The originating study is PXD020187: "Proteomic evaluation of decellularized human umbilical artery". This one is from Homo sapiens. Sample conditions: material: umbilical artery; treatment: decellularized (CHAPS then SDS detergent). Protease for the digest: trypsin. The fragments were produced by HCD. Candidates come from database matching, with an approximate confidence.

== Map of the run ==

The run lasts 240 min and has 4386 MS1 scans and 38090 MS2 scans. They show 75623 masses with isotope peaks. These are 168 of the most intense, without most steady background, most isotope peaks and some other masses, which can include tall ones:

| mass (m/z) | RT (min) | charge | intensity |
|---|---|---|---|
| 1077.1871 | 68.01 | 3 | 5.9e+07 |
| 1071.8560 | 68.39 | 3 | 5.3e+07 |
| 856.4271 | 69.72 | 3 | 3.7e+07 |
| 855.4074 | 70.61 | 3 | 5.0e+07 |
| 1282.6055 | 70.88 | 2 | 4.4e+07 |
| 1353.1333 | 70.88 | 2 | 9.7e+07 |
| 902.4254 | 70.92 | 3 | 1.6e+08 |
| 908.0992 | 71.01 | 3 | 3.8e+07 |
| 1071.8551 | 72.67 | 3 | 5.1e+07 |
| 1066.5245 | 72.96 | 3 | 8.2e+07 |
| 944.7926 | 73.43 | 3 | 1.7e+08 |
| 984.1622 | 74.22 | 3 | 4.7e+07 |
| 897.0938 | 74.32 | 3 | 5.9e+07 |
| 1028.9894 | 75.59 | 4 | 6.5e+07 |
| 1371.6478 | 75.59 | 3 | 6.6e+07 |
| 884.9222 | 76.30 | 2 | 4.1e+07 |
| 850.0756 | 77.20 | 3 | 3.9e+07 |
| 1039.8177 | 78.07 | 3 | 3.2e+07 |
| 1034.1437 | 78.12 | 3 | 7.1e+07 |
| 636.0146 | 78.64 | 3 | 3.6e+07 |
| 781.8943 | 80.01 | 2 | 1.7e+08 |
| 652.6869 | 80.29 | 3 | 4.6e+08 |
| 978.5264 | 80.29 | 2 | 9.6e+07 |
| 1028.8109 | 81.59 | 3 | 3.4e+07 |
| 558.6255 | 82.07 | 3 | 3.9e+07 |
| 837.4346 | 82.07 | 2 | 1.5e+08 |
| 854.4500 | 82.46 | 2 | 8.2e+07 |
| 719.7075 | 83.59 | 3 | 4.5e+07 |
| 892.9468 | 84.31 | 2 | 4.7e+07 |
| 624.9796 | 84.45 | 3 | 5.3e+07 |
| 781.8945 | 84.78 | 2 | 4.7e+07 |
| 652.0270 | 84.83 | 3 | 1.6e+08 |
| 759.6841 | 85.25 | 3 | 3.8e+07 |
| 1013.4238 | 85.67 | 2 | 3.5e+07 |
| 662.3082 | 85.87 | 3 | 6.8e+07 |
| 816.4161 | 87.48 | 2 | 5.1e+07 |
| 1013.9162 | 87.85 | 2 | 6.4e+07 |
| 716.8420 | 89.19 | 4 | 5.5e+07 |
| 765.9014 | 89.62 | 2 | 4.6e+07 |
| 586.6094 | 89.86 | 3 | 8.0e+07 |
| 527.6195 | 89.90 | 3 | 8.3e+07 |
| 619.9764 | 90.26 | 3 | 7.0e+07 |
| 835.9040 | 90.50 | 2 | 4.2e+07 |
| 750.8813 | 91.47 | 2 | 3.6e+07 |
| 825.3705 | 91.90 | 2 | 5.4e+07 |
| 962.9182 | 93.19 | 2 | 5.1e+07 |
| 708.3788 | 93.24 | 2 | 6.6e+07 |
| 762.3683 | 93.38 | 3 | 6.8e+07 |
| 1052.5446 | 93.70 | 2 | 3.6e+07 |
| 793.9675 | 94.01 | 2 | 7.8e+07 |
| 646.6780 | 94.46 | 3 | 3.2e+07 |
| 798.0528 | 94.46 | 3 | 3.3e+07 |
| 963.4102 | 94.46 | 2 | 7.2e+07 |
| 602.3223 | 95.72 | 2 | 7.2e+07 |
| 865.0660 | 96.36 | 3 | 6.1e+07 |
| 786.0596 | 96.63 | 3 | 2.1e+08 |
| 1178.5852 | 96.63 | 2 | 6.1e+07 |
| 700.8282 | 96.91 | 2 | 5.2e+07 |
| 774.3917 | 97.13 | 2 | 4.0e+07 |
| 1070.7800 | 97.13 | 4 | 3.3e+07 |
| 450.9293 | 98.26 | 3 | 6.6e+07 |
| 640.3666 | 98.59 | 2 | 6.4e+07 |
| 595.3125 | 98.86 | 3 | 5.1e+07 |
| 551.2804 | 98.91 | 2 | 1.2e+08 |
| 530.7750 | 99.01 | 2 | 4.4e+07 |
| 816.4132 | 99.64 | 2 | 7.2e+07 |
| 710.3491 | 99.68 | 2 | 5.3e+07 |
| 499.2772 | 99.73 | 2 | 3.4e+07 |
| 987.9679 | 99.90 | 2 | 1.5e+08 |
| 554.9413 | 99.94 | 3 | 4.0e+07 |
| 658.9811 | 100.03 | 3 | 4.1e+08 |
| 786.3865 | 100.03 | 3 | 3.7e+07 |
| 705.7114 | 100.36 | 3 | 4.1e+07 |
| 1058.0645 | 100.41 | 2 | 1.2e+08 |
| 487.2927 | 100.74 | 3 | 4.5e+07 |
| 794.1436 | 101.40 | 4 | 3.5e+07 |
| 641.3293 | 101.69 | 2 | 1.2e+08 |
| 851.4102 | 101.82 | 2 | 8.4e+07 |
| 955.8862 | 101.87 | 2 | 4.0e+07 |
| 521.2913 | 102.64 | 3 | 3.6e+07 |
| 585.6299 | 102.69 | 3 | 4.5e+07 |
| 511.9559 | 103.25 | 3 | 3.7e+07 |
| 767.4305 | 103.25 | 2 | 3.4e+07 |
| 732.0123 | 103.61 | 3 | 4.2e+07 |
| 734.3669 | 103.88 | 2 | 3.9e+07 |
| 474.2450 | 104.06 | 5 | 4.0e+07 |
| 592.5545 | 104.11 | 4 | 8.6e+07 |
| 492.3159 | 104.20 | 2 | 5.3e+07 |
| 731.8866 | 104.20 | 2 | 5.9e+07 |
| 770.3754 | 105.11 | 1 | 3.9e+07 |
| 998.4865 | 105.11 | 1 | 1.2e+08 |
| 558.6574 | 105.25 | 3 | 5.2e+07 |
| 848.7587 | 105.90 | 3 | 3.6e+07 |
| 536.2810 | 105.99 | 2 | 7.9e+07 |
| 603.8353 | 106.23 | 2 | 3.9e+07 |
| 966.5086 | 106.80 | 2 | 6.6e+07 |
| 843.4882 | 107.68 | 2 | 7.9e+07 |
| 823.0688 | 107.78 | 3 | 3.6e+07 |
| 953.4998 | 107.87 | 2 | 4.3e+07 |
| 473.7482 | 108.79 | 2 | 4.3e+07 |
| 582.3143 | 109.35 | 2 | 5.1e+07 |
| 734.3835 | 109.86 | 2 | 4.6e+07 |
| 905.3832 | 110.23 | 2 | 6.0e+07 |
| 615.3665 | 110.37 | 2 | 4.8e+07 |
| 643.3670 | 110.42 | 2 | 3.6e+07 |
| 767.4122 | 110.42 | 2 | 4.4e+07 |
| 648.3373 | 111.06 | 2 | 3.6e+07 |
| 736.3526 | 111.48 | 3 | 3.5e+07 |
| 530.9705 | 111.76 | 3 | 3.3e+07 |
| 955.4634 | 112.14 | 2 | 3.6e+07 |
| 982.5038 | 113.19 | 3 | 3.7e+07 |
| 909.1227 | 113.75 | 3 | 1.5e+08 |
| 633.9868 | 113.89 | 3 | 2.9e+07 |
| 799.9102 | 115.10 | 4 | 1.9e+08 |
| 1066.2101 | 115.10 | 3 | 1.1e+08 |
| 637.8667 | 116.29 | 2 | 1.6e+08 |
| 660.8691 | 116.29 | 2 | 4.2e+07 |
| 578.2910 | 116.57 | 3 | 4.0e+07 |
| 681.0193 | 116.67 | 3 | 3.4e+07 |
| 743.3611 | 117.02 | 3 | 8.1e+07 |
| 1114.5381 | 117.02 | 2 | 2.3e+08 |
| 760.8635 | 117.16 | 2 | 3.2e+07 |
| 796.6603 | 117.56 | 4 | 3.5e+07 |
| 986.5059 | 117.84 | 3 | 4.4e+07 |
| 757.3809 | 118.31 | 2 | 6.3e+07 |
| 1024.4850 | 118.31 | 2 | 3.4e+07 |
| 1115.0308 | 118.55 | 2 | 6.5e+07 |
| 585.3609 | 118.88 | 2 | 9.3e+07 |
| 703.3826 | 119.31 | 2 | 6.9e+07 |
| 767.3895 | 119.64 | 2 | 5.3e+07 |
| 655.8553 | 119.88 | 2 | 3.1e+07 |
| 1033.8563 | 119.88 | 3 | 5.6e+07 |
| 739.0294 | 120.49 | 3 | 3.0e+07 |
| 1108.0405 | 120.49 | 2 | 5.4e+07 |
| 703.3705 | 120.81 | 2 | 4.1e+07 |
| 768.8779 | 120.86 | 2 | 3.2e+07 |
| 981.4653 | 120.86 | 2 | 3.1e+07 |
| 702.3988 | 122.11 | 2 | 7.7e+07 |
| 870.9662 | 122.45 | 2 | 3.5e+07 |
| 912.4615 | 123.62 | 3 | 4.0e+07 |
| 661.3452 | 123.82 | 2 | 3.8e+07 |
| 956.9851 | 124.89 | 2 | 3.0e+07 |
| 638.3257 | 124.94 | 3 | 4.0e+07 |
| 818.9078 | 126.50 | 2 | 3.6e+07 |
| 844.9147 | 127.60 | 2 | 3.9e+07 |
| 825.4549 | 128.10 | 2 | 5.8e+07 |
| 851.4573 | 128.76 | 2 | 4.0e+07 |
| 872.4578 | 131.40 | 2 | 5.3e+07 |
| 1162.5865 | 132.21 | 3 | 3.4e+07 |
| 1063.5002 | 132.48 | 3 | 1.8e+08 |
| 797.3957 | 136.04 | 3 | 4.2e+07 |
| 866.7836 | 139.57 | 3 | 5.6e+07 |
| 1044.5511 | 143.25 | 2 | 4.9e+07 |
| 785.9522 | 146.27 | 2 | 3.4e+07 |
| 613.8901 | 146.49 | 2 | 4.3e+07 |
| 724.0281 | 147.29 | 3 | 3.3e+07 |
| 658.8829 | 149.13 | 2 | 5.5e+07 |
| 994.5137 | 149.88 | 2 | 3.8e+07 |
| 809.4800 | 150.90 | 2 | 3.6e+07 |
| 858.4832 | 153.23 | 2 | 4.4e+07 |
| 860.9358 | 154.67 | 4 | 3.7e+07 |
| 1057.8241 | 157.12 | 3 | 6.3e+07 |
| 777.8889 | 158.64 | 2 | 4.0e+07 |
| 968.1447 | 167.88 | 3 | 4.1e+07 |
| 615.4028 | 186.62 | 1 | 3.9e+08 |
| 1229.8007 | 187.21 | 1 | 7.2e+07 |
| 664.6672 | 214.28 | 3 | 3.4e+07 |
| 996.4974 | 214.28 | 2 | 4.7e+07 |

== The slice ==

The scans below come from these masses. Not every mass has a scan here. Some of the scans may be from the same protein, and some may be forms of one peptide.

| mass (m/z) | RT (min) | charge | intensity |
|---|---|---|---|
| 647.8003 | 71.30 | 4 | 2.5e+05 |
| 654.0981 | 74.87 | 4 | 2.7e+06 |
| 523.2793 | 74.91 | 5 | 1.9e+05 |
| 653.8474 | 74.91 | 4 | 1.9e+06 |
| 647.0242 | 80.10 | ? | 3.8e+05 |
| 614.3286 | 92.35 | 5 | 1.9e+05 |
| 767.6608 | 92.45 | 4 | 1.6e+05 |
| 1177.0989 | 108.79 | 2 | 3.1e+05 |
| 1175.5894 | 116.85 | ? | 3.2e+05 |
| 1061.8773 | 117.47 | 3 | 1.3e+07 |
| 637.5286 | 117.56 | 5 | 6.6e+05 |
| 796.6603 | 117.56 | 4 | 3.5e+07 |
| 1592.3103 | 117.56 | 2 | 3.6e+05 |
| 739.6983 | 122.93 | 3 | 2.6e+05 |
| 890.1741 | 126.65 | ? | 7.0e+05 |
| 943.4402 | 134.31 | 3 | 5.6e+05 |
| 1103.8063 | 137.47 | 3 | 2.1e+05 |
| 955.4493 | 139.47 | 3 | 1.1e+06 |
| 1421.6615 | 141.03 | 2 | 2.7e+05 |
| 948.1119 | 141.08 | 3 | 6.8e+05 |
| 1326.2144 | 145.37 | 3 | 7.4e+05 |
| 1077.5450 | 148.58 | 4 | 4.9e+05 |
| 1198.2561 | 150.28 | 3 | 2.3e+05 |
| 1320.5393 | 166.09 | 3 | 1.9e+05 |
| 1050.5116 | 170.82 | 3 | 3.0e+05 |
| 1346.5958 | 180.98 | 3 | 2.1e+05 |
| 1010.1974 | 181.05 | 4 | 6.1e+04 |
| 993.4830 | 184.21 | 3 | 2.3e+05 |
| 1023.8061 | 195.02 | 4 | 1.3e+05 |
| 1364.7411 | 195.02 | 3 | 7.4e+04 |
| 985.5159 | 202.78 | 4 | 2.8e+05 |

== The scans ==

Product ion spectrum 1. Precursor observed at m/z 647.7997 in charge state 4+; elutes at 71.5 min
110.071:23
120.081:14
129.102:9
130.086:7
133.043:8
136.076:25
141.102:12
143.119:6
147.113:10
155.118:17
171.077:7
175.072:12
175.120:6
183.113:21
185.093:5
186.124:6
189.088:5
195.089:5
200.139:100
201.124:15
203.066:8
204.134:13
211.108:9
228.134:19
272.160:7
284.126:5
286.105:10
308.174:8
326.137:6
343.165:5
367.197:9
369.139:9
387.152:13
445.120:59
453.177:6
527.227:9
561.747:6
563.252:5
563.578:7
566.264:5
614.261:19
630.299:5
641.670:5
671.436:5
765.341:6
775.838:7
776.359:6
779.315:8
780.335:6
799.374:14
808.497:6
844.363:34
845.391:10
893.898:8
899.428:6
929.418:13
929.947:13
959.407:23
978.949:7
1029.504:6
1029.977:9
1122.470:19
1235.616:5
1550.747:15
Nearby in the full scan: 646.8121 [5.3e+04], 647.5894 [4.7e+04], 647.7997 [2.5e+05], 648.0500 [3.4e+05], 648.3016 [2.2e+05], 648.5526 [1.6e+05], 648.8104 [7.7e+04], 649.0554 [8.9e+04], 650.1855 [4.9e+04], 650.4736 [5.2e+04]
Leading candidate: NLDSTTVAVHGEEIYC[+57.0215]K[+57.0215]SC[+57.0215]YGK - likely
Protein: Cysteine and glycine-rich protein 1 (CSRP1, P21291), if the peptide is right
Ions assigned:
110.071,imm. H
129.102,y(1)-H2O
130.086,y(1)-NH3
133.043,imm. C(cam)
136.076,imm. Y
147.113,y(1)
171.077,int(ST-H2O)
175.072,int(DS-CO)
183.113,int(TV-H2O)
186.124,y(2)-H2O
189.088,int(ST)
195.089,int(HG)
200.139,a(2)
201.124,int(TV)
203.066,int(DS)
204.134,y(2)
211.108,b(2)-NH3
228.134,b(2)
272.160,int(TVA)
308.174,int(AVH)
326.137,b(3)-NH3
343.165,b(3)
367.197,y(3)
453.177,int(HGEE)
527.227,y(4)
561.747,y(8)²⁺
563.252,y(13)³⁺
563.578,y(13)³⁺ isotope
614.261,y(5)
775.838,y(12)²⁺
799.374,y(6)
844.363,y(13)²⁺
893.898,y(14)²⁺
929.418,y(15)²⁺
959.407,y(7)
978.949,y(16)²⁺
1122.470,y(8)

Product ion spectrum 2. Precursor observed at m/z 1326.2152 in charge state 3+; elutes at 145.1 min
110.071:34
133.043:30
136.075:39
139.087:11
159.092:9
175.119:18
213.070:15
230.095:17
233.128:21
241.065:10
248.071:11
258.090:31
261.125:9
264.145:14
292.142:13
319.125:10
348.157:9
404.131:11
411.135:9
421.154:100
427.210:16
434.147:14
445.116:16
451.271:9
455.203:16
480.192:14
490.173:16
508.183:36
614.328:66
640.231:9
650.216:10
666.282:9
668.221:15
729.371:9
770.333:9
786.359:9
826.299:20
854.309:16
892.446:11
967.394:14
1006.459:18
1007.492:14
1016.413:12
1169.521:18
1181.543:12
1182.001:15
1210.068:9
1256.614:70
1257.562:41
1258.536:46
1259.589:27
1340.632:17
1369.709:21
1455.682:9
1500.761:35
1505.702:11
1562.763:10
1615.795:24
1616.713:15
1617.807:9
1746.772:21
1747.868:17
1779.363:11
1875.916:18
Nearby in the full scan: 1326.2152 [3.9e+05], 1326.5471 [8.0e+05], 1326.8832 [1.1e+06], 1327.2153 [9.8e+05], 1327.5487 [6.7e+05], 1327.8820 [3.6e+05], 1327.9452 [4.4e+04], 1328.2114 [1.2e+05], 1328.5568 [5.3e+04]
Leading candidate: C[+57.0215]PYSC[+57.0215]WLTTEYPGHYGEEMDMISYNYDYYIR - confident
Protein: Dermatopontin (DPT, Q07507)
Ions assigned:
110.071,imm. H
133.043,a(1)
136.075,imm. Y
159.092,imm. W
175.119,y(1)
230.095,a(2)
233.128,int(PY-CO)
248.071,int(SC[+57.0215])
258.090,b(2)
261.125,int(PY)
292.142,int(PGH)
348.157,int(PYS)
411.135,int(YSC[+57.0215])
421.154,b(3)
434.147,int(SC[+57.0215]W)
451.271,y(3)
455.203,int(YPGH)
480.192,a(4)
490.173,b(4)-H2O
508.183,b(4)
614.328,y(4)
640.231,a(5)
650.216,b(5)-H2O
668.221,b(5)
729.371,y(5)
826.299,a(6)
854.309,b(6)
892.446,y(6)
967.394,b(7)
1006.459,y(7)
1169.521,b(9)
1181.543,y(18)²⁺
1256.614,y(9)
1258.536,y(20)²⁺
1746.772,y(13)

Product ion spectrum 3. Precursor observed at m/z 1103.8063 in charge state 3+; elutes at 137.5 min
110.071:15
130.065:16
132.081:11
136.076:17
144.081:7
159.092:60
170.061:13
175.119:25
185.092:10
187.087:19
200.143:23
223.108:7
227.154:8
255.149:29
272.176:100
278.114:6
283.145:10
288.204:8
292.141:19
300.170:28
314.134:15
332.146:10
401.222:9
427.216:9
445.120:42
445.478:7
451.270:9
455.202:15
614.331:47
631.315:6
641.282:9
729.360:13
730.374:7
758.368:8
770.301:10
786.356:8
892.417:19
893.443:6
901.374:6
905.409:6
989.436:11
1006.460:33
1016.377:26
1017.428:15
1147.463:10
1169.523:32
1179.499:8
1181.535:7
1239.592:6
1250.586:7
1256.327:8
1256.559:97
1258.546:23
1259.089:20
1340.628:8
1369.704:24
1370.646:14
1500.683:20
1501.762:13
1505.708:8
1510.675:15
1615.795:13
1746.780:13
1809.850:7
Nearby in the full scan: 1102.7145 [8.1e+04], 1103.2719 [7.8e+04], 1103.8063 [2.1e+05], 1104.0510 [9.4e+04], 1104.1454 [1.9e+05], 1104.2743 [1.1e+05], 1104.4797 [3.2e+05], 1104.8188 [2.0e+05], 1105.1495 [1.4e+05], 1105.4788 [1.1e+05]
Compared with scan 2, this peptide measures about 667.23 Da lighter. Recurring here: that scan's y(1), y(3), y(4), y(5), y(7), y(13) and y(20)²⁺. Moved by the same mass: scan 2's b(7) to 300.170 (b(2) here).
Leading candidate: WLTTEYPGHYGEEMDMISYNYDYYIR - confident
Protein: Dermatopontin (DPT, Q07507)
Ions assigned:
110.071,imm. H
136.076,imm. Y
159.092,imm. W
175.119,y(1)
272.176,a(2)
278.114,int(YN)
288.204,y(2)
292.141,int(PGH)
300.170,b(2)
314.134,int(TTE-H2O)
332.146,int(TTE)
401.222,b(3)
451.270,y(3)
455.202,int(YPGH)
614.331,y(4)
631.315,b(5)
729.360,y(5)
730.374,y(5) isotope
892.417,y(6)
989.436,y(7)-NH3
1006.460,y(7)
1169.523,y(8)
1256.559,y(9)
1258.546,y(20)²⁺
1500.683,y(11)
1746.780,y(13)

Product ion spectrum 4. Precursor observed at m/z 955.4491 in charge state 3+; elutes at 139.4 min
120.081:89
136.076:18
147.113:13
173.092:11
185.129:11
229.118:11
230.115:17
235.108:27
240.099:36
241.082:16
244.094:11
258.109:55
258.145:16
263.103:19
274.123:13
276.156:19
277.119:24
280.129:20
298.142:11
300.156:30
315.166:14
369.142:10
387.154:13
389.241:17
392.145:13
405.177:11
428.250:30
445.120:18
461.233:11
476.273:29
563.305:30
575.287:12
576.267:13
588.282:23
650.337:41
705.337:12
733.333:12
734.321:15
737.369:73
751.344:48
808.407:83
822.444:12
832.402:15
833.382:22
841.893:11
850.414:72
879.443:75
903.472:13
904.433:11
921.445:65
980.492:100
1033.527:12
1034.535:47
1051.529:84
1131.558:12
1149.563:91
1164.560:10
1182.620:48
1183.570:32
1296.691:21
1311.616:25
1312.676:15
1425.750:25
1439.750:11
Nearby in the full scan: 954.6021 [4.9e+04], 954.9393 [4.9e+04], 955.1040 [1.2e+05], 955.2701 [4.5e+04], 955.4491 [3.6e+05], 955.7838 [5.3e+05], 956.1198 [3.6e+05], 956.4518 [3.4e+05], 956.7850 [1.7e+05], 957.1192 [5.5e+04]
Leading candidate: EK[+57.0215]LC[+57.0215]YVALDFEQEMATAASSSSLEK - likely
Protein: Actin, cytoplasmic 2 (ACTG1, P63261) (or a close relative), if the peptide is right
Ions assigned:
120.081,imm. F
136.076,imm. Y
147.113,y(1)
173.092,int(AT)
185.129,int(AL)
229.118,int(LD)
230.115,int(AAS)
235.108,int(DF-CO)
240.099,int(EQ-H2O)
258.109,int(EQ)
258.145,y(2)-H2O
263.103,int(DF)
274.123,int(LC[+57.0215])
276.156,y(2)
277.119,int(FE)
298.142,b(2)-NH3
300.156,int(ALD)
315.166,b(2)
369.142,int(EQE-H2O)
387.154,int(EQE)
389.241,y(3)
392.145,int(DFE)
405.177,int(FEQ)
428.250,b(3)
461.233,b(7)²⁺
476.273,y(4)
563.305,y(5)
575.287,b(9)²⁺
588.282,b(4)
650.337,y(6)
733.333,b(5)-H2O
734.321,b(5)-NH3
737.369,y(7)
751.344,b(5)
808.407,y(8)
832.402,b(6)-H2O
833.382,b(6)-NH3
841.893,b(13)²⁺
850.414,b(6)
879.443,y(9)
904.433,b(7)-NH3
921.445,b(7)
980.492,y(10)
1033.527,y(11)-H2O
1034.535,b(8)
1051.529,y(11)
1131.558,b(9)-H2O
1149.563,b(9)
1164.560,y(12)-H2O
1311.616,y(13)

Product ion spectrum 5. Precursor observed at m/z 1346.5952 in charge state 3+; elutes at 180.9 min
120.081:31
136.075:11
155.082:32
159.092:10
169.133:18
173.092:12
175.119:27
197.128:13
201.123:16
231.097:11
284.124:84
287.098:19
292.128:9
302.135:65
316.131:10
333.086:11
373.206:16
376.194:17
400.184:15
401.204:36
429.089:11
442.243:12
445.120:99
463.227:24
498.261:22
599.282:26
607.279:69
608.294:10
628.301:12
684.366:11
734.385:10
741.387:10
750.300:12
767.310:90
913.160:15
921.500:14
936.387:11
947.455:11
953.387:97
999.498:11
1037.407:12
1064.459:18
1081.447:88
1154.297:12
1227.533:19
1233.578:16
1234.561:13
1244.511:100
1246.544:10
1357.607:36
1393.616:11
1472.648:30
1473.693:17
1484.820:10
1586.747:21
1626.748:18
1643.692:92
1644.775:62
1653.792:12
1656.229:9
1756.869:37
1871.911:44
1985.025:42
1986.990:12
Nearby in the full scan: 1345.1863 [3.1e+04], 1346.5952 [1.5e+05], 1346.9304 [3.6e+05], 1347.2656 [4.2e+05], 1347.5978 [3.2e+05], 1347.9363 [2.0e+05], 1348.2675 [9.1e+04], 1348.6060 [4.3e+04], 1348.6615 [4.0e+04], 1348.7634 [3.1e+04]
Leading candidate: ATEVPVSWESFNNGDC[+57.0215]FILDLGNDIYQWC[+57.0215]GSSSNR - confident
Protein: Gelsolin (GSN, Q3SX14, Bos taurus), a common contaminant
Ions assigned:
120.081,imm. F
136.075,imm. Y
155.082,b(2)-H2O
159.092,imm. W
169.133,int(VP-CO)
173.092,b(2)
175.119,y(1)
197.128,int(VP)
231.097,int(TE)
284.124,b(3)-H2O
287.098,int(NGD)
292.128,int(YQ)
302.135,b(3)
316.131,int(WE)
333.086,int(GDC[+57.0215])
373.206,a(4)
376.194,y(3)
400.184,int(DLGN)
401.204,b(4)
463.227,y(4)
498.261,b(5)
599.282,int(PVSWE)
607.279,y(6)
684.366,b(7)
767.310,y(7)
953.387,y(8)
1081.447,y(9)
1233.578,b(11)
1234.561,b(11) isotope
1244.511,y(10)
1357.607,y(11)
1643.692,y(14)

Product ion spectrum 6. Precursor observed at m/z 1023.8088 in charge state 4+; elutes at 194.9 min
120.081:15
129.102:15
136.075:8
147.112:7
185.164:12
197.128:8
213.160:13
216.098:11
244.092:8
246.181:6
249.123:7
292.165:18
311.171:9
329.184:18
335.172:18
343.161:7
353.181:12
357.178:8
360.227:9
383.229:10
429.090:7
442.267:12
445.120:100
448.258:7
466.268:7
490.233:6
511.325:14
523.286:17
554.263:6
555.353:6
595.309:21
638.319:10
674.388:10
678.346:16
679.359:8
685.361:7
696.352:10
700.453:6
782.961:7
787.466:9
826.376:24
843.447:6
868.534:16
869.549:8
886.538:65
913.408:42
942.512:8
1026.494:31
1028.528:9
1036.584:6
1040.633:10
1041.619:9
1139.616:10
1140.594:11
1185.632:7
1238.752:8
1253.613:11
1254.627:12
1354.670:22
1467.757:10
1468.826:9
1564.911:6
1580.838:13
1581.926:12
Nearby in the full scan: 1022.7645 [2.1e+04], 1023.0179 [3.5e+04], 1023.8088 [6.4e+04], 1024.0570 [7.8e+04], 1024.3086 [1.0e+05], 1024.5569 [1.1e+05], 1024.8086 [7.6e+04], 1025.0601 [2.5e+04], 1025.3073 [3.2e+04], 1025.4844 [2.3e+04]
Leading candidate: IVYKPVSVPGPTLETFVGADINTILITNLLSGMDYNVK - confident
Protein: Collagen alpha-1(XIV) chain (COL14A1, Q05707)
Ions assigned:
120.081,imm. F
129.102,y(1)-H2O
136.075,imm. Y
147.112,y(1)
185.164,a(2)
197.128,int(PV)
213.160,b(2)
216.098,int(NT)
244.092,int(GAD)
246.181,y(2)
249.123,int(TF)
292.165,int(YK)
311.171,int(INT-H2O)
329.184,int(INT)
343.161,int(DIN)
353.181,int(PGPT)
357.178,int(GADI)
360.227,y(3)
383.229,int(PVSV)
442.267,int(INTI)
466.268,int(PGPTL)
523.286,y(4)
595.309,int(PGPTLE)
638.319,y(5)
700.453,b(6)
787.466,b(7)
826.376,y(7)
868.534,b(8)-H2O
869.549,b(8)-H2O isotope
886.538,b(8)
913.408,y(8)
1026.494,y(9)
1040.633,b(10)
1140.594,b(22)-H2O²⁺
1238.752,b(12)
1253.613,y(11)
1254.627,y(11) isotope
1354.670,y(12)
1467.757,y(13)
1468.826,b(28)-NH3²⁺
1564.911,b(15)-NH3
1580.838,y(14)
1581.926,b(15)

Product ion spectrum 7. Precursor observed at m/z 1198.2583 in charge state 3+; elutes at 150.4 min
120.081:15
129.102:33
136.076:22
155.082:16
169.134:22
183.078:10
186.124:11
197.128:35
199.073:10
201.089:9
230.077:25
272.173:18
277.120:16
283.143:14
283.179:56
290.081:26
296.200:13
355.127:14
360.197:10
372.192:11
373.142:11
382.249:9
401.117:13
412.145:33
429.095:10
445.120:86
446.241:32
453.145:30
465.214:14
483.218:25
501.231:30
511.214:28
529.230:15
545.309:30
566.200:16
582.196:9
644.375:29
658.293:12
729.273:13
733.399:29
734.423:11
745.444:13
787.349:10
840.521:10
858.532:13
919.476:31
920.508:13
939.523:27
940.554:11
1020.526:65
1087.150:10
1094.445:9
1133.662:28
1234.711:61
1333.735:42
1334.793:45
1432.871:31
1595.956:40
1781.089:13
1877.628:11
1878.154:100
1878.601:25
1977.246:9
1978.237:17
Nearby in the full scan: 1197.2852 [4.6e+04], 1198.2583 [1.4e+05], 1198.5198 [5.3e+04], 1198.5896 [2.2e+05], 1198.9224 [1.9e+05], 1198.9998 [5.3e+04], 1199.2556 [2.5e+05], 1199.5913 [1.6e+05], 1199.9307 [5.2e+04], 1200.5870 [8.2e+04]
Leading candidate: EAGDGVFEC[+57.0215]EYYPVVPGKYVVTITWGGYAIPR - probable
Protein: Filamin-C (FLNC, Q14315)
Ions assigned:
120.081,imm. F
136.076,imm. Y
183.078,b(2)-H2O
201.089,b(2)
230.077,int(GDG)
272.173,y(2)
283.179,int(PGK)
296.200,int(PVV)
355.127,b(4)-H2O
360.197,int(YPV)
373.142,b(4)
382.249,int(VPGK)
412.145,b(5)-H2O
446.241,int(PGKY)
453.145,int(C[+57.0215]EY)
501.231,a(6)
511.214,b(6)-H2O
529.230,b(6)
545.309,int(PGKYV)
566.200,int(FEC[+57.0215]E)
582.196,int(EC[+57.0215]EY)
644.375,int(PGKYVV)
658.293,b(7)-H2O
733.399,y(7)
787.349,b(8)-H2O
919.476,y(8)
939.523,y(17)²⁺
1020.526,y(9)
1087.150,y(20)²⁺
1094.445,b(10)
1133.662,y(10)
1234.711,y(11)
1333.735,y(12)

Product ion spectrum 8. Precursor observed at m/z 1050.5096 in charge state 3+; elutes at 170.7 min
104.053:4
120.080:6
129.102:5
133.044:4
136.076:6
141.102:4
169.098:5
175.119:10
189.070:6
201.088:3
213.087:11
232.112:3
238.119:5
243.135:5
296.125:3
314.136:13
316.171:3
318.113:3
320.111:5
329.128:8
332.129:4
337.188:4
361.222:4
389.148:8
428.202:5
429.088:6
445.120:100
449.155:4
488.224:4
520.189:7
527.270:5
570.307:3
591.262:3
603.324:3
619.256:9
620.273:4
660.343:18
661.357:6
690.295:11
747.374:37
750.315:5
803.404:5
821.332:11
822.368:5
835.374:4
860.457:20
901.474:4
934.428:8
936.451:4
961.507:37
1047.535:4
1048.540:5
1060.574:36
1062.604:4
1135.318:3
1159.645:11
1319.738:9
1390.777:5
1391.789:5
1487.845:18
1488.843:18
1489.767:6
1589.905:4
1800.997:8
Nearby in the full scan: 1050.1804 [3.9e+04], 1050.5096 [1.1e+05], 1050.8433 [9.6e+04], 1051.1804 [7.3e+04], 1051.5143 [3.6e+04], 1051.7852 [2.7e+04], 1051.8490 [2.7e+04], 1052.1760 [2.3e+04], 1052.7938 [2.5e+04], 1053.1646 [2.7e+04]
Leading candidate: MGMEAVMALLEATPDTPAC[+57.0215]VVTLSGNQSVR picked at isotope +1 - probable
Protein: ATP-dependent 6-phosphofructokinase, liver type (PFKL, P17858)
Ions assigned:
104.053,imm. M
133.044,imm. C(cam)
175.119,y(1)
189.070,b(2)
296.125,int(TPD-H2O)
314.136,int(TPD)
316.171,int(MAL)
318.113,int(GME)
320.111,b(3)
329.128,int(PAC[+57.0215])
332.129,int(MEA)
361.222,y(3)
389.148,int(GMEA)
428.202,int(PAC[+57.0215]V)
449.155,b(4)
520.189,b(5)
527.270,int(PAC[+57.0215]VV)
591.262,a(6)
603.324,y(5)
619.256,b(6)
660.343,y(6)
661.357,y(6) isotope
747.374,y(7)
821.332,b(8)
860.457,y(8)
934.428,b(9)
961.507,y(9)
1060.574,y(10)
1159.645,y(11)

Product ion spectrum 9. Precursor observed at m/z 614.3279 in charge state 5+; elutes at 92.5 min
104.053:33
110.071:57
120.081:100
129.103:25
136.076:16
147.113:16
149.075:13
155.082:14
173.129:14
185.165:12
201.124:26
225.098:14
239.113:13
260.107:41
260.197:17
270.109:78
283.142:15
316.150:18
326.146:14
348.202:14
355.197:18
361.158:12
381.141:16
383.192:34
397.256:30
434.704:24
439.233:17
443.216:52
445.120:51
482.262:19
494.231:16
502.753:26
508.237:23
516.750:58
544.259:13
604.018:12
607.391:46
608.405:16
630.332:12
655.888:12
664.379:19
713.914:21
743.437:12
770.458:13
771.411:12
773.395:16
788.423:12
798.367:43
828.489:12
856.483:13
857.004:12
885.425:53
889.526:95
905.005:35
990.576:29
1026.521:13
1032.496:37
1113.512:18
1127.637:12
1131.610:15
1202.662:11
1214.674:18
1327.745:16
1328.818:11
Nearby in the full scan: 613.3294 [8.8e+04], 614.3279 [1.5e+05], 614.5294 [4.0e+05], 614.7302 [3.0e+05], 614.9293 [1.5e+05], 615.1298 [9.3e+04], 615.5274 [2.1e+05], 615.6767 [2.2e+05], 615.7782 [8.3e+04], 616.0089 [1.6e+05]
Leading candidate: MQTKPNANFVQPGDLVLSHTPGQPLHIK - confident
Protein: Filamin A-interacting protein 1-like (FILIP1L, Q4L180)
Ions assigned:
104.053,imm. M
110.071,imm. H
120.081,imm. F
129.103,y(1)-H2O
147.113,y(1)
155.082,int(PG)
173.129,int(LS-CO)
201.124,int(LS)
225.098,int(SH)
239.113,int(HT)
260.107,b(2)
260.197,y(2)
270.109,int(PGD)
283.142,int(PNA)
326.146,int(SHT)
348.202,int(PLH)
361.158,b(3)
383.192,int(PGDL)
397.256,y(3)
434.704,b(8)-NH3²⁺
439.233,int(LSHT)
443.216,b(8)²⁺
482.262,int(PGDLV)
508.237,b(9)-NH3²⁺
516.750,b(9)²⁺
544.259,int(PNANF)
607.391,y(5)
608.405,y(5) isotope
630.332,int(PGQPLH)
664.379,y(12)²⁺
713.914,y(13)²⁺
770.458,y(14)²⁺
856.483,y(16)²⁺
885.425,b(8)
889.526,y(8)
905.005,y(17)²⁺
990.576,y(9)
1032.496,b(9)
1127.637,y(10)
1214.674,y(11)
1327.745,y(12)

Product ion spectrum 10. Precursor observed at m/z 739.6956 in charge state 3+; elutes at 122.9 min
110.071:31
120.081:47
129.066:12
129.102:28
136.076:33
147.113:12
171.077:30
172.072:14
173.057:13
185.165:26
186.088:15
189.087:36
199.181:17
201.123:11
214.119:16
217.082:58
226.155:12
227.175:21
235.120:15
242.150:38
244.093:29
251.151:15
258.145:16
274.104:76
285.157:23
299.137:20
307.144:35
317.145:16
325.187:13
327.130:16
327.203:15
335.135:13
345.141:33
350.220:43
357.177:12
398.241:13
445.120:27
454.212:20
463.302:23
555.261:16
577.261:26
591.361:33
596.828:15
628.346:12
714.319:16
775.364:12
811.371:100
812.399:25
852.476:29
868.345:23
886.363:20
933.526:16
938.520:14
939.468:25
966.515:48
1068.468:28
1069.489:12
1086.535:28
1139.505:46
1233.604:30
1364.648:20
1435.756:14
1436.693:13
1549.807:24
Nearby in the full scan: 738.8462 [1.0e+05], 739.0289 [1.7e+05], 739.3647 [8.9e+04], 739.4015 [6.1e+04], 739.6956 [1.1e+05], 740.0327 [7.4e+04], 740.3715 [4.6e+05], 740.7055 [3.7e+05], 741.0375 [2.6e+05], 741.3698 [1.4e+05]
Leading candidate: GEPGITGLPGEKGMAGGHGPDGPK picked at isotope +1 - possible; alternatively LSSQLVEHC[+57.0215]QKLEEQM[+15.9949]NK - unlikely
Protein: Collagen alpha-2(V) chain (COL5A2, P05997), if the peptide is right
Ions assigned, assuming the first:
110.071,imm. H
129.102,y(1)-H2O
147.113,y(1)
226.155,y(2)-H2O
454.212,b(5)
555.261,b(6)

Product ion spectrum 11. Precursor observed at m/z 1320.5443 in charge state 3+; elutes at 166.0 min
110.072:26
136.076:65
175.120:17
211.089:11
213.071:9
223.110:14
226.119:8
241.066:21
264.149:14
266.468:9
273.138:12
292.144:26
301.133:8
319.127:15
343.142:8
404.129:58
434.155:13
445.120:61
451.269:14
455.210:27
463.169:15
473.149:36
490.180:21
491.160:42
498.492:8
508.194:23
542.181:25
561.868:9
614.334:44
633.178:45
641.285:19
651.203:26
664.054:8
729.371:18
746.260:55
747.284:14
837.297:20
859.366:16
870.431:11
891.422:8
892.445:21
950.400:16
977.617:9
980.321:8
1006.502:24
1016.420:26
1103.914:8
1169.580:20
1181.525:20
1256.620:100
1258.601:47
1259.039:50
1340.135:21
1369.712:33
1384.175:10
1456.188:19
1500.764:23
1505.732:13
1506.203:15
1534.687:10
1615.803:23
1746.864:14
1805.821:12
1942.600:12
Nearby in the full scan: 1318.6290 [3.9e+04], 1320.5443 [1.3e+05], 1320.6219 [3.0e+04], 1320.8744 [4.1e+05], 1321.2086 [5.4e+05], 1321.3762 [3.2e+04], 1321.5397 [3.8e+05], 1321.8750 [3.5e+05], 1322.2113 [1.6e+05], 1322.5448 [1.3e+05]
Leading candidate: C[+39.9949]PYSC[+57.0215]WLTTEYPGHYGEEMDMISYNYDYYIR - possible
Protein: Dermatopontin (DPT, Q07507), if the peptide is right
Ions assigned:
110.072,imm. H
136.076,imm. Y
175.120,y(1)
213.071,a(2)
241.066,b(2)
292.144,int(PGH)
404.129,b(3)
434.155,int(SC[+57.0215]W)
451.269,y(3)
455.210,int(YPGH)
463.169,a(4)
473.149,b(4)-H2O
491.160,b(4)
508.194,int(PYSC[+57.0215])
614.334,y(4)
633.178,b(5)-H2O
641.285,int(PGHYGE)
651.203,b(5)
729.371,y(5)
837.297,b(6)
859.366,b(14)-H2O²⁺
892.445,y(6)
950.400,b(7)
1006.502,y(7)
1169.580,y(8)
1181.525,y(18)²⁺
1256.620,y(9)
1340.135,y(21)²⁺
1369.712,y(10)
1500.764,y(11)

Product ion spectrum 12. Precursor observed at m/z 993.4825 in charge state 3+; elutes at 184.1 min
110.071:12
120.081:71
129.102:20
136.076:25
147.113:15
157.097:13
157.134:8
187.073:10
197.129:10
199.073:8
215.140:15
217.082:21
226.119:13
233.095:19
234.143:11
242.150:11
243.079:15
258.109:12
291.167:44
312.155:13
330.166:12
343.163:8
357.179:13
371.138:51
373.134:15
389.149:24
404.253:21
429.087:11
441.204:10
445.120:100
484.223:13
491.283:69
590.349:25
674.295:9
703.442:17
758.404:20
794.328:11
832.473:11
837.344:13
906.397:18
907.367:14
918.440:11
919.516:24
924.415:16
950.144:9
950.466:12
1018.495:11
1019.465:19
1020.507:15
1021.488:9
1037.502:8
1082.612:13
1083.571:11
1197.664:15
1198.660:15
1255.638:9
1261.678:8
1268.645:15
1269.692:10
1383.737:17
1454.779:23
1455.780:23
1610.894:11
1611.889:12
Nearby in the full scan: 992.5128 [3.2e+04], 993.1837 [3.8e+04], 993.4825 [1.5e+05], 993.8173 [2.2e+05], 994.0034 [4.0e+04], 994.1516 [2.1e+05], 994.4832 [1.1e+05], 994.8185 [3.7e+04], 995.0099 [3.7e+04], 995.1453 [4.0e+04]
Leading candidate: EMQLDGYSIFAIGVADADYSELVSIGSK - confident
Protein: Collagen alpha-1(XIV) chain (COL14A1, Q05707)
Ions assigned:
120.081,imm. F
129.102,y(1)-H2O
136.076,imm. Y
147.113,y(1)
157.097,int(GV)
187.073,int(AD)
199.073,int(SE-H2O)
217.082,int(SE)
233.095,a(2)
234.143,y(2)
242.150,int(QL)
243.079,b(2)-H2O
258.109,int(ADA)
291.167,y(3)
312.155,int(SEL-H2O)
330.166,int(SEL)
343.163,int(GVAD)
357.179,int(QLD)
371.138,b(3)-H2O
373.134,int(ADAD)
389.149,b(3)
404.253,y(4)
484.223,b(4)-H2O
491.283,y(5)
590.349,y(6)
674.295,b(6)
703.442,y(7)
832.473,y(8)
837.344,b(7)
907.367,b(8)-NH3
919.516,y(9)
950.466,y(27)³⁺
1019.465,b(9)-H2O
1268.645,y(12)

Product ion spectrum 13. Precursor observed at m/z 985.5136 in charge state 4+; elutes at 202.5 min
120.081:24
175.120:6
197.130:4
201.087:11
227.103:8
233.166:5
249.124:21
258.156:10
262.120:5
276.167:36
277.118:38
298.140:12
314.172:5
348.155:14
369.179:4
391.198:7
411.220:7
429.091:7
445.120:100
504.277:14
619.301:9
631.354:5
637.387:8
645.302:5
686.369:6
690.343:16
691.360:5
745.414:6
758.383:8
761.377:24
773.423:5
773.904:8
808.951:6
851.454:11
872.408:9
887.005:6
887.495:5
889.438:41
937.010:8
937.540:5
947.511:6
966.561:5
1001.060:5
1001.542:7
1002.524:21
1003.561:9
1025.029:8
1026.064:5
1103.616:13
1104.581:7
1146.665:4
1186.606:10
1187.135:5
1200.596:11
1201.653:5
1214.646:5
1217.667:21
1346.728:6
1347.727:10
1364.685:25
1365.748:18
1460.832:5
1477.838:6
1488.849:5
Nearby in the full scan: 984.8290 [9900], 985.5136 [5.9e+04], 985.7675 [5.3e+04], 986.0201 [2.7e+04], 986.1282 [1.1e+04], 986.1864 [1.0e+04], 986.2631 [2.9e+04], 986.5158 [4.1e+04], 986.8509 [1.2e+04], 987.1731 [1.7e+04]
Leading candidate: FEAPEALFQPHLINVEGVGVAELLFNTIQAADIDTR picked at isotope +1 - likely
Protein: Actin-related protein 2 (ACTR2, P61160), if the peptide is right
Ions assigned:
120.081,imm. F
175.120,y(1)
201.087,int(EA)
227.103,int(PE)
249.124,a(2)
258.156,y(2)-H2O
262.120,int(FN)
276.167,y(2)
277.118,b(2)
298.140,int(EAP)
314.172,int(EAL)
348.155,b(3)
369.179,int(APEA)
391.198,y(3)
411.220,int(PEAL)
504.277,y(4)
619.301,y(5)
690.343,y(6)
758.383,b(7)
761.377,y(7)
851.454,y(15)-H2O²⁺
872.408,y(8)-NH3
889.438,y(8)
1002.524,y(9)
1025.029,b(19)²⁺
1200.596,y(11)-NH3
1364.685,y(12)

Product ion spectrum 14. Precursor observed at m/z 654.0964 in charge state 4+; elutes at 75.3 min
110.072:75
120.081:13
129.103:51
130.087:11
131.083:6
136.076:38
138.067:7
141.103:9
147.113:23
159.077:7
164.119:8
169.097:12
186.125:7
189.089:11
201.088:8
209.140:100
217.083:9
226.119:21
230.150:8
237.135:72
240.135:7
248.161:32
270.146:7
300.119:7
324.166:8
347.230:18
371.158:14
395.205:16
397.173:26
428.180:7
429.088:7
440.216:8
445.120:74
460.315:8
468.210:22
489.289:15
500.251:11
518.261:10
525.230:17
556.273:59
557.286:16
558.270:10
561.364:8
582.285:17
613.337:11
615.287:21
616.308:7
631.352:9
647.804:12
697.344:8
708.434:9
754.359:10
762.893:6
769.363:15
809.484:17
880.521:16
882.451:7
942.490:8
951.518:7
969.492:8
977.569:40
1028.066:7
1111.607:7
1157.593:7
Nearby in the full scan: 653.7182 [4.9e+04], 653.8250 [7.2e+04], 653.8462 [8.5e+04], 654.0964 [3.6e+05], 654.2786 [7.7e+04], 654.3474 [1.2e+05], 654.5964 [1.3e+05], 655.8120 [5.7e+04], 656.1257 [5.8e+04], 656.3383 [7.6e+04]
Leading candidate: HVSAYGPGLSHGMVNKPATFTIVTK picked at isotope +1 - probable
Protein: Filamin-C (FLNC, Q14315)
Ions assigned:
110.072,imm. H
120.081,imm. F
129.103,y(1)-H2O
130.087,y(1)-NH3
131.083,int(SA-CO)
136.076,imm. Y
141.103,int(PA-CO)
147.113,y(1)
159.077,int(SA)
169.097,int(PA)
209.140,a(2)
230.150,y(2)-H2O
237.135,b(2)
248.161,y(2)
270.146,int(PAT)
324.166,b(3)
347.230,y(3)
395.205,b(4)
460.315,y(4)
489.289,y(9)²⁺
518.261,int(PATFT)
558.270,b(5)
561.364,y(5)
582.285,b(12)²⁺
615.287,b(6)
631.352,int(PATFTI)
647.804,b(13)²⁺
697.344,b(14)²⁺
708.434,y(6)
754.359,b(15)²⁺
769.363,b(8)
809.484,y(7)
880.521,y(8)
882.451,b(9)
969.492,b(10)
977.569,y(9)
1028.066,y(20)²⁺

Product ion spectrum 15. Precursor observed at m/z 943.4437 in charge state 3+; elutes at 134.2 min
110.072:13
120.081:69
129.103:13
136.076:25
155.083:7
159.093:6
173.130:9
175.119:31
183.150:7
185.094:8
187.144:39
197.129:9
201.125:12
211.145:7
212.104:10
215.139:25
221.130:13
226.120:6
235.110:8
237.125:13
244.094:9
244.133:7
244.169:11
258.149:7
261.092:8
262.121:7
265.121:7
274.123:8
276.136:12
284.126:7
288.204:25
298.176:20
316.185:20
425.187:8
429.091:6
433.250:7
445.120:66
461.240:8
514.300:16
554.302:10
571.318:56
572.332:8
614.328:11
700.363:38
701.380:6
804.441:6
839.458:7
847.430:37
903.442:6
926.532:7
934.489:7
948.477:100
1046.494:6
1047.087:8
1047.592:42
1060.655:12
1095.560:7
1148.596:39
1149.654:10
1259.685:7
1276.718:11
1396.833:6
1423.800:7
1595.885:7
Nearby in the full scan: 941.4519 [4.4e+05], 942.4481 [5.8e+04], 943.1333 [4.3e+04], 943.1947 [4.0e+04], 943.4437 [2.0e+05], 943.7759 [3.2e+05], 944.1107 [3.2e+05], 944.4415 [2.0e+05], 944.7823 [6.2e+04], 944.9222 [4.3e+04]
Leading candidate: TLTYFNYDQSGDFQTVTFEGPEIR - probable
Protein: Collagen alpha-1(XIV) chain (COL14A1, Q05707)
Ions assigned:
120.081,imm. F
136.076,imm. Y
155.083,int(GP)
173.130,int(TV-CO)
175.119,y(1)
187.144,a(2)
197.129,b(2)-H2O
201.125,int(TV)
215.139,b(2)
237.125,int(TY-CO)
244.094,int(DQ)
262.121,int(FN)
265.121,int(TY)
276.136,int(FQ)
284.126,int(EGP)
288.204,y(2)
298.176,b(3)-H2O
316.185,b(3)
425.187,int(YFN)
461.240,b(4)-H2O
514.300,y(4)
571.318,y(5)
700.363,y(6)
847.430,y(7)
948.477,y(8)
1148.596,y(10)

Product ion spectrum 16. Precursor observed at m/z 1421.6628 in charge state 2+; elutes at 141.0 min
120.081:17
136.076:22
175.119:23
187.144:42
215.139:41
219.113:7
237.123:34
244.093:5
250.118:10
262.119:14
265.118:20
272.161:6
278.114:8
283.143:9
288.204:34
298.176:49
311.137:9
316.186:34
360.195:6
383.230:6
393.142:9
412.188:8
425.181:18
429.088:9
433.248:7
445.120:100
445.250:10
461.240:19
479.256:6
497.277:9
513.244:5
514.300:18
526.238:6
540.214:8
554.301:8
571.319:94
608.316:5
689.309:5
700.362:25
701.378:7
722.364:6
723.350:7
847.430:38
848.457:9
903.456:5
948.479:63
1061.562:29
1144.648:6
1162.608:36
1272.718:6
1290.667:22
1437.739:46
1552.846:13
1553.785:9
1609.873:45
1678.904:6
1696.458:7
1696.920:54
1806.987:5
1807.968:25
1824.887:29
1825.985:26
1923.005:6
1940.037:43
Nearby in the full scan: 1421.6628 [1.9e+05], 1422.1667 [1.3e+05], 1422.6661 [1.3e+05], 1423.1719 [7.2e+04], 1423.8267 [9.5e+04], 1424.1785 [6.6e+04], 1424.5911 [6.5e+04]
Leading candidate: unidentified

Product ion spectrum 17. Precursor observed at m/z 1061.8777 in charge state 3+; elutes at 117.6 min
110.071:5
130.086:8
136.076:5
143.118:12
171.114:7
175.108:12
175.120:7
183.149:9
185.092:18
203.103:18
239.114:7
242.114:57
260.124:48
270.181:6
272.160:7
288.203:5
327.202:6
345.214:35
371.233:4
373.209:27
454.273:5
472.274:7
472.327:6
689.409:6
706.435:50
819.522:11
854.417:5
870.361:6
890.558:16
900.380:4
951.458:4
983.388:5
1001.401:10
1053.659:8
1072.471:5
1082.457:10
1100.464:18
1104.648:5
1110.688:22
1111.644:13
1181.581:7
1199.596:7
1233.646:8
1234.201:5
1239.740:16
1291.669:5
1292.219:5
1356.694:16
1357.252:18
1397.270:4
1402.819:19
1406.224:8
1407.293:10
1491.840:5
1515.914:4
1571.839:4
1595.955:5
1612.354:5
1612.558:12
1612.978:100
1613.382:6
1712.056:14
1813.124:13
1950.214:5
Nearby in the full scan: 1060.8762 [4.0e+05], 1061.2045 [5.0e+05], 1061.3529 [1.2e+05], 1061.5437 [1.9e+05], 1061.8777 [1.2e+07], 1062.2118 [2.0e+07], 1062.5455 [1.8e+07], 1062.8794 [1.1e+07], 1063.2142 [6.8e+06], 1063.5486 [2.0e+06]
Leading candidate: TTGIVMDSGDGVTHTVPIYEGYALPHAILR - probable
Protein: Actin, cytoplasmic 2 (ACTG1, P63261) (or a close relative)
Ions assigned:
110.071,imm. H
136.076,imm. Y
143.118,int(GI-CO)
171.114,int(GI)
175.108,a(2)
175.120,y(1)
185.092,b(2)-H2O
203.103,b(2)
239.114,int(TH)
242.114,b(3)-H2O
260.124,b(3)
270.181,int(GIV)
272.160,int(TGI)
288.203,y(2)
345.214,y(6)-NH3²⁺
371.233,int(TGIV)
373.209,b(4)
454.273,b(5)-H2O
472.274,b(5)
472.327,y(4)
689.409,y(6)-NH3
706.435,y(6)
819.522,y(7)
890.558,y(8)
1233.646,y(23)²⁺
1406.224,y(26)²⁺

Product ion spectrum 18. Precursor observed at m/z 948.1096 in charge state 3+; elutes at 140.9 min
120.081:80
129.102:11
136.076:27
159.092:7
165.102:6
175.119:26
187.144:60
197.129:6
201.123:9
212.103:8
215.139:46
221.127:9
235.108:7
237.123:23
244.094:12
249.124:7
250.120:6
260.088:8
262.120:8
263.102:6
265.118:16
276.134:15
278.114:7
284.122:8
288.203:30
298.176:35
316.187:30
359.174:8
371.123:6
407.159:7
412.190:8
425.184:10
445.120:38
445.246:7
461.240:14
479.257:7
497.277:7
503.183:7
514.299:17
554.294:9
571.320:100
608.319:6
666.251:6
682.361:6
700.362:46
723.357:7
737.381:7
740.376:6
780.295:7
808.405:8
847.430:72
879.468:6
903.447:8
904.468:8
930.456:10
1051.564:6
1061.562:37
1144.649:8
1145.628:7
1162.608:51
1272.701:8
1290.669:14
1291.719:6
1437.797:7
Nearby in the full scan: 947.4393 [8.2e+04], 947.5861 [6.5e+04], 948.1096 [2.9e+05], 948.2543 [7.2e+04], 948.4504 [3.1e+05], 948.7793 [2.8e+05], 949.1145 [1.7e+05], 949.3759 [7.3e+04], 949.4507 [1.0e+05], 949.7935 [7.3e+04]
Leading candidate: unassigned

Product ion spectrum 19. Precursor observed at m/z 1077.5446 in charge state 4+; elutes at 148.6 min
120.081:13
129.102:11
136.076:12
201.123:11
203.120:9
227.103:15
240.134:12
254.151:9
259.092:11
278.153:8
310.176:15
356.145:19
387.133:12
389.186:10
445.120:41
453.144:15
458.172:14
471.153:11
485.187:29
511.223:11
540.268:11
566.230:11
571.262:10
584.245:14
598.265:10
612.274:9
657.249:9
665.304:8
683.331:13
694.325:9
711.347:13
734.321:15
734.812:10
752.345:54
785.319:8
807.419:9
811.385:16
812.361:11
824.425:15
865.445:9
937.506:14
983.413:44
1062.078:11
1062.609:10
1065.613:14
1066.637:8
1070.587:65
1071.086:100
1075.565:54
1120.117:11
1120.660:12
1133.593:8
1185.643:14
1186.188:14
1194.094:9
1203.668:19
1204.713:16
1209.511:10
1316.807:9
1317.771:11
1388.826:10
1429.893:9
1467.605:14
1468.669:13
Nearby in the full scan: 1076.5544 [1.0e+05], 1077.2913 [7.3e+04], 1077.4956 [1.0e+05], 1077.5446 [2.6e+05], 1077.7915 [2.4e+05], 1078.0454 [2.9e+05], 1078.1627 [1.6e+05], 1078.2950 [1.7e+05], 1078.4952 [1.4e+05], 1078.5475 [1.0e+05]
Leading candidate: VTYM[+15.9949]TAQGDPEEEVIGTVMVPGSQNNLLLKPLLPDTEYK picked at isotope +1 - probable
Protein: Collagen alpha-1(XIV) chain (COL14A1, Q05707)
Ions assigned:
129.102,y(1)-H2O
136.076,imm. Y
201.123,b(2)
227.103,int(PE)
254.151,int(VPG)
259.092,int(EE)
310.176,y(2)
356.145,int(PEE)
389.186,int(GTVM)
485.187,int(PEEE)
511.223,b(4)
540.268,y(4)
598.265,int(PGSQNN)
612.274,b(5)
665.304,b(6)-H2O
734.321,y(6)-H2O
752.345,y(6)
865.445,y(7)
983.413,b(9)
1062.078,y(19)-NH3²⁺
1070.587,y(19)²⁺
1071.086,y(19)²⁺ isotope
1075.565,y(9)
1120.117,y(20)²⁺
1185.643,y(21)²⁺
1203.668,y(10)
1209.511,b(11)
1467.605,b(13)

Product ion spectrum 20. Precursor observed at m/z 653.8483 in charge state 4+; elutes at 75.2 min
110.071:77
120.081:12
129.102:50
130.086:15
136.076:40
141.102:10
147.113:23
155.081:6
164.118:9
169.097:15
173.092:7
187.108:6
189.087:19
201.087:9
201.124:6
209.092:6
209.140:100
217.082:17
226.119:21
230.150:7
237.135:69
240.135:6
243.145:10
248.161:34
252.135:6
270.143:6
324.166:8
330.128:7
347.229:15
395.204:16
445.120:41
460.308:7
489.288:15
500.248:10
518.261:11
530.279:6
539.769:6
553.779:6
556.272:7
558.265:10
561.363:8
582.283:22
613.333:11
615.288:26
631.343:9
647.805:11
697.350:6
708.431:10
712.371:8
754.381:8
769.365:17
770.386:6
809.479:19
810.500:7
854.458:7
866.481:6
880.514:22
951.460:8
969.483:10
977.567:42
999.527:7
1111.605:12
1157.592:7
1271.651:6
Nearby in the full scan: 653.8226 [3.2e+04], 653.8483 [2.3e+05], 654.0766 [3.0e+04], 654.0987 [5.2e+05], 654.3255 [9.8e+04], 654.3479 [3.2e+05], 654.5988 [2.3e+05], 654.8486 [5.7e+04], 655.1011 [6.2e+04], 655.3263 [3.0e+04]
Leading candidate: HVSAYGPGLSHGMVNKPATFTIVTK - confident
Protein: Filamin-C (FLNC, Q14315)
Ions assigned:
110.071,imm. H
120.081,imm. F
129.102,y(1)-H2O
130.086,y(1)-NH3
136.076,imm. Y
141.102,int(PA-CO)
147.113,y(1)
155.081,int(GP)
169.097,int(PA)
173.092,int(AT)
187.108,int(VS)
201.124,int(LS)
209.140,a(2)
230.150,y(2)-H2O
237.135,b(2)
243.145,int(NK)
248.161,y(2)
252.135,int(PAT-H2O)
270.143,int(PAT)
324.166,b(3)
347.229,y(3)
395.204,b(4)
460.308,y(4)
489.288,y(9)²⁺
518.261,int(PATFT)
530.279,a(5)
553.779,b(11)²⁺
558.265,b(5)
561.363,y(5)
582.283,b(12)²⁺
615.288,b(6)
631.343,int(PATFTI)
647.805,b(13)²⁺
708.431,y(6)
769.365,b(8)
809.479,y(7)
880.514,y(8)
951.460,b(10)-H2O
969.483,b(10)
977.567,y(9)

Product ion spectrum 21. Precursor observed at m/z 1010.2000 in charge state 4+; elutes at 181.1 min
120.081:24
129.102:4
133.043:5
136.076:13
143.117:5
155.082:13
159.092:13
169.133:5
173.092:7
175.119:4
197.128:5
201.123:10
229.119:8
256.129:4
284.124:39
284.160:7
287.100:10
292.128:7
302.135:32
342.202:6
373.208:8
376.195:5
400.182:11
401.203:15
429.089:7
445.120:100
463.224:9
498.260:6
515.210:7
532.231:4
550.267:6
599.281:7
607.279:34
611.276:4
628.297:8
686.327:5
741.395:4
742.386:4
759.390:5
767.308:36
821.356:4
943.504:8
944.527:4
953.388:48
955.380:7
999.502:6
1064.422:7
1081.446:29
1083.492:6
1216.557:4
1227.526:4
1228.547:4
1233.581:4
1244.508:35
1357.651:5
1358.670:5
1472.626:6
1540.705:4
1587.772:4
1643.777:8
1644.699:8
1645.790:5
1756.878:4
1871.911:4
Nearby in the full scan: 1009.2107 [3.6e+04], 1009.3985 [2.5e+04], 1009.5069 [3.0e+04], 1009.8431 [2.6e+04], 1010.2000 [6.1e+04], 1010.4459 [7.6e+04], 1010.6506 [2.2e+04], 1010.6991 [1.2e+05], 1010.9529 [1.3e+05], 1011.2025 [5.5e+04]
The same neutral mass as scan 5, at another charge and at about the same time. Recurring here: that scan's y(1), y(3), y(4), y(6), y(7), y(8), y(9) and y(10).
Leading candidate: ATEVPVSWESFNNGDC[+57.0215]FILDLGNDIYQWC[+57.0215]GSSSNR - probable
Protein: Gelsolin (GSN, Q3SX14, Bos taurus), a common contaminant
Ions assigned:
120.081,imm. F
133.043,imm. C(cam)
136.076,imm. Y
155.082,b(2)-H2O
159.092,imm. W
169.133,int(VP-CO)
173.092,b(2)
175.119,y(1)
197.128,int(VP)
201.123,int(EV-CO)
229.119,int(EV)
284.124,b(3)-H2O
284.160,int(PVS)
287.100,int(NGD)
292.128,int(YQ)
302.135,b(3)
342.202,int(ILD)
373.208,a(4)
376.195,y(3)
400.182,int(DLGN)
401.203,b(4)
463.224,y(4)
498.260,b(5)
550.267,y(5)
599.281,int(PVSWE)
607.279,y(6)
767.308,y(7)
953.388,y(8)
1064.422,y(9)-NH3
1081.446,y(9)
1233.581,b(11)
1244.508,y(10)
1472.626,y(12)

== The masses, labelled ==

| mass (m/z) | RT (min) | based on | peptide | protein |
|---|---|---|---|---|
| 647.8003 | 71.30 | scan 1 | NLDSTTVAVHGEEIYC[+57.0215]K[+57.0215]SC[+57.0215]YGK (uncertain) | CSRP1, if the peptide is right |
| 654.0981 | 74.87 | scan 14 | HVSAYGPGLSHGMVNKPATFTIVTK picked at isotope +1 | FLNC |
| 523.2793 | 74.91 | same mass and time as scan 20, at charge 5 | HVSAYGPGLSHGMVNKPATFTIVTK | FLNC |
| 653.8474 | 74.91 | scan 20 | HVSAYGPGLSHGMVNKPATFTIVTK | FLNC |
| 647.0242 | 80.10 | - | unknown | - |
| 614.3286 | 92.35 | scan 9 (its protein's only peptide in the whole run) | MQTKPNANFVQPGDLVLSHTPGQPLHIK | FILIP1L (rests on one peptide) |
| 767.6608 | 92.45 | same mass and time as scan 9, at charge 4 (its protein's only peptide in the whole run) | MQTKPNANFVQPGDLVLSHTPGQPLHIK | FILIP1L (rests on one peptide) |
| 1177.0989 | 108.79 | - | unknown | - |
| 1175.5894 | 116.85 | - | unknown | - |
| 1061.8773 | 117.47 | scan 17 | TTGIVMDSGDGVTHTVPIYEGYALPHAILR | ACTG1 (or a close relative) |
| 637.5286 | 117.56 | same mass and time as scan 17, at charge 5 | TTGIVMDSGDGVTHTVPIYEGYALPHAILR | ACTG1 (or a close relative) |
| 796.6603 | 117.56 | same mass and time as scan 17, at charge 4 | TTGIVMDSGDGVTHTVPIYEGYALPHAILR | ACTG1 (or a close relative) |
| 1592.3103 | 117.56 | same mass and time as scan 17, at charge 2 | TTGIVMDSGDGVTHTVPIYEGYALPHAILR | ACTG1 (or a close relative) |
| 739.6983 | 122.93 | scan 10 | GEPGITGLPGEKGMAGGHGPDGPK picked at isotope +1 (uncertain) | COL5A2, if the peptide is right |
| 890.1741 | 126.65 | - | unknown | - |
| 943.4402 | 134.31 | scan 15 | TLTYFNYDQSGDFQTVTFEGPEIR | COL14A1 |
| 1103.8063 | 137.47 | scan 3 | WLTTEYPGHYGEEMDMISYNYDYYIR | DPT |
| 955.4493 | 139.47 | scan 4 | EK[+57.0215]LC[+57.0215]YVALDFEQEMATAASSSSLEK (uncertain) | ACTG1 (or a close relative), if the peptide is right |
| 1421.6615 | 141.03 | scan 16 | unknown | - |
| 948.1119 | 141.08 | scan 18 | unknown | - |
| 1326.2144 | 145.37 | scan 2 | C[+57.0215]PYSC[+57.0215]WLTTEYPGHYGEEMDMISYNYDYYIR | DPT |
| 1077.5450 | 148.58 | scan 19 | VTYM[+15.9949]TAQGDPEEEVIGTVMVPGSQNNLLLKPLLPDTEYK picked at isotope +1 | COL14A1 |
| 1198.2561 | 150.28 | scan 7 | EAGDGVFEC[+57.0215]EYYPVVPGKYVVTITWGGYAIPR | FLNC |
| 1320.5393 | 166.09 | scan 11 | C[+39.9949]PYSC[+57.0215]WLTTEYPGHYGEEMDMISYNYDYYIR (only a guess) | DPT, if the peptide is right |
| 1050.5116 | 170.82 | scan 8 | MGMEAVMALLEATPDTPAC[+57.0215]VVTLSGNQSVR picked at isotope +1 | PFKL |
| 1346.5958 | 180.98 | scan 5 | ATEVPVSWESFNNGDC[+57.0215]FILDLGNDIYQWC[+57.0215]GSSSNR | GSN of Bos taurus, a contaminant |
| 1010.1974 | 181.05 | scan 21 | ATEVPVSWESFNNGDC[+57.0215]FILDLGNDIYQWC[+57.0215]GSSSNR | GSN of Bos taurus, a contaminant |
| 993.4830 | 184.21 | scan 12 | EMQLDGYSIFAIGVADADYSELVSIGSK | COL14A1 |
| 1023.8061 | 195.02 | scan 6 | IVYKPVSVPGPTLETFVGADINTILITNLLSGMDYNVK | COL14A1 |
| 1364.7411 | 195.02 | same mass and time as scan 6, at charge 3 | IVYKPVSVPGPTLETFVGADINTILITNLLSGMDYNVK | COL14A1 |
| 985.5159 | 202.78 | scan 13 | FEAPEALFQPHLINVEGVGVAELLFNTIQAADIDTR picked at isotope +1 (uncertain) | ACTR2, if the peptide is right |

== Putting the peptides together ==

- Scans 2 and 3: 2 peptides of Dermatopontin (DPT, Q07507). These scans cover residues 139-169 of its 201 residues. Scan 11 may belong here too.
- Scans 6, 12, 15 and 19: 4 peptides of Collagen alpha-1(XIV) chain (COL14A1, Q05707). These scans cover residues 767-805, 861-898, 1156-1183 and 1327-1350 of its 1796 residues.
- Scans 7, 14 and 20: 2 peptides of Filamin-C (FLNC, Q14315). These scans cover residues 527-558 and 1861-1885 of its 2725 residues.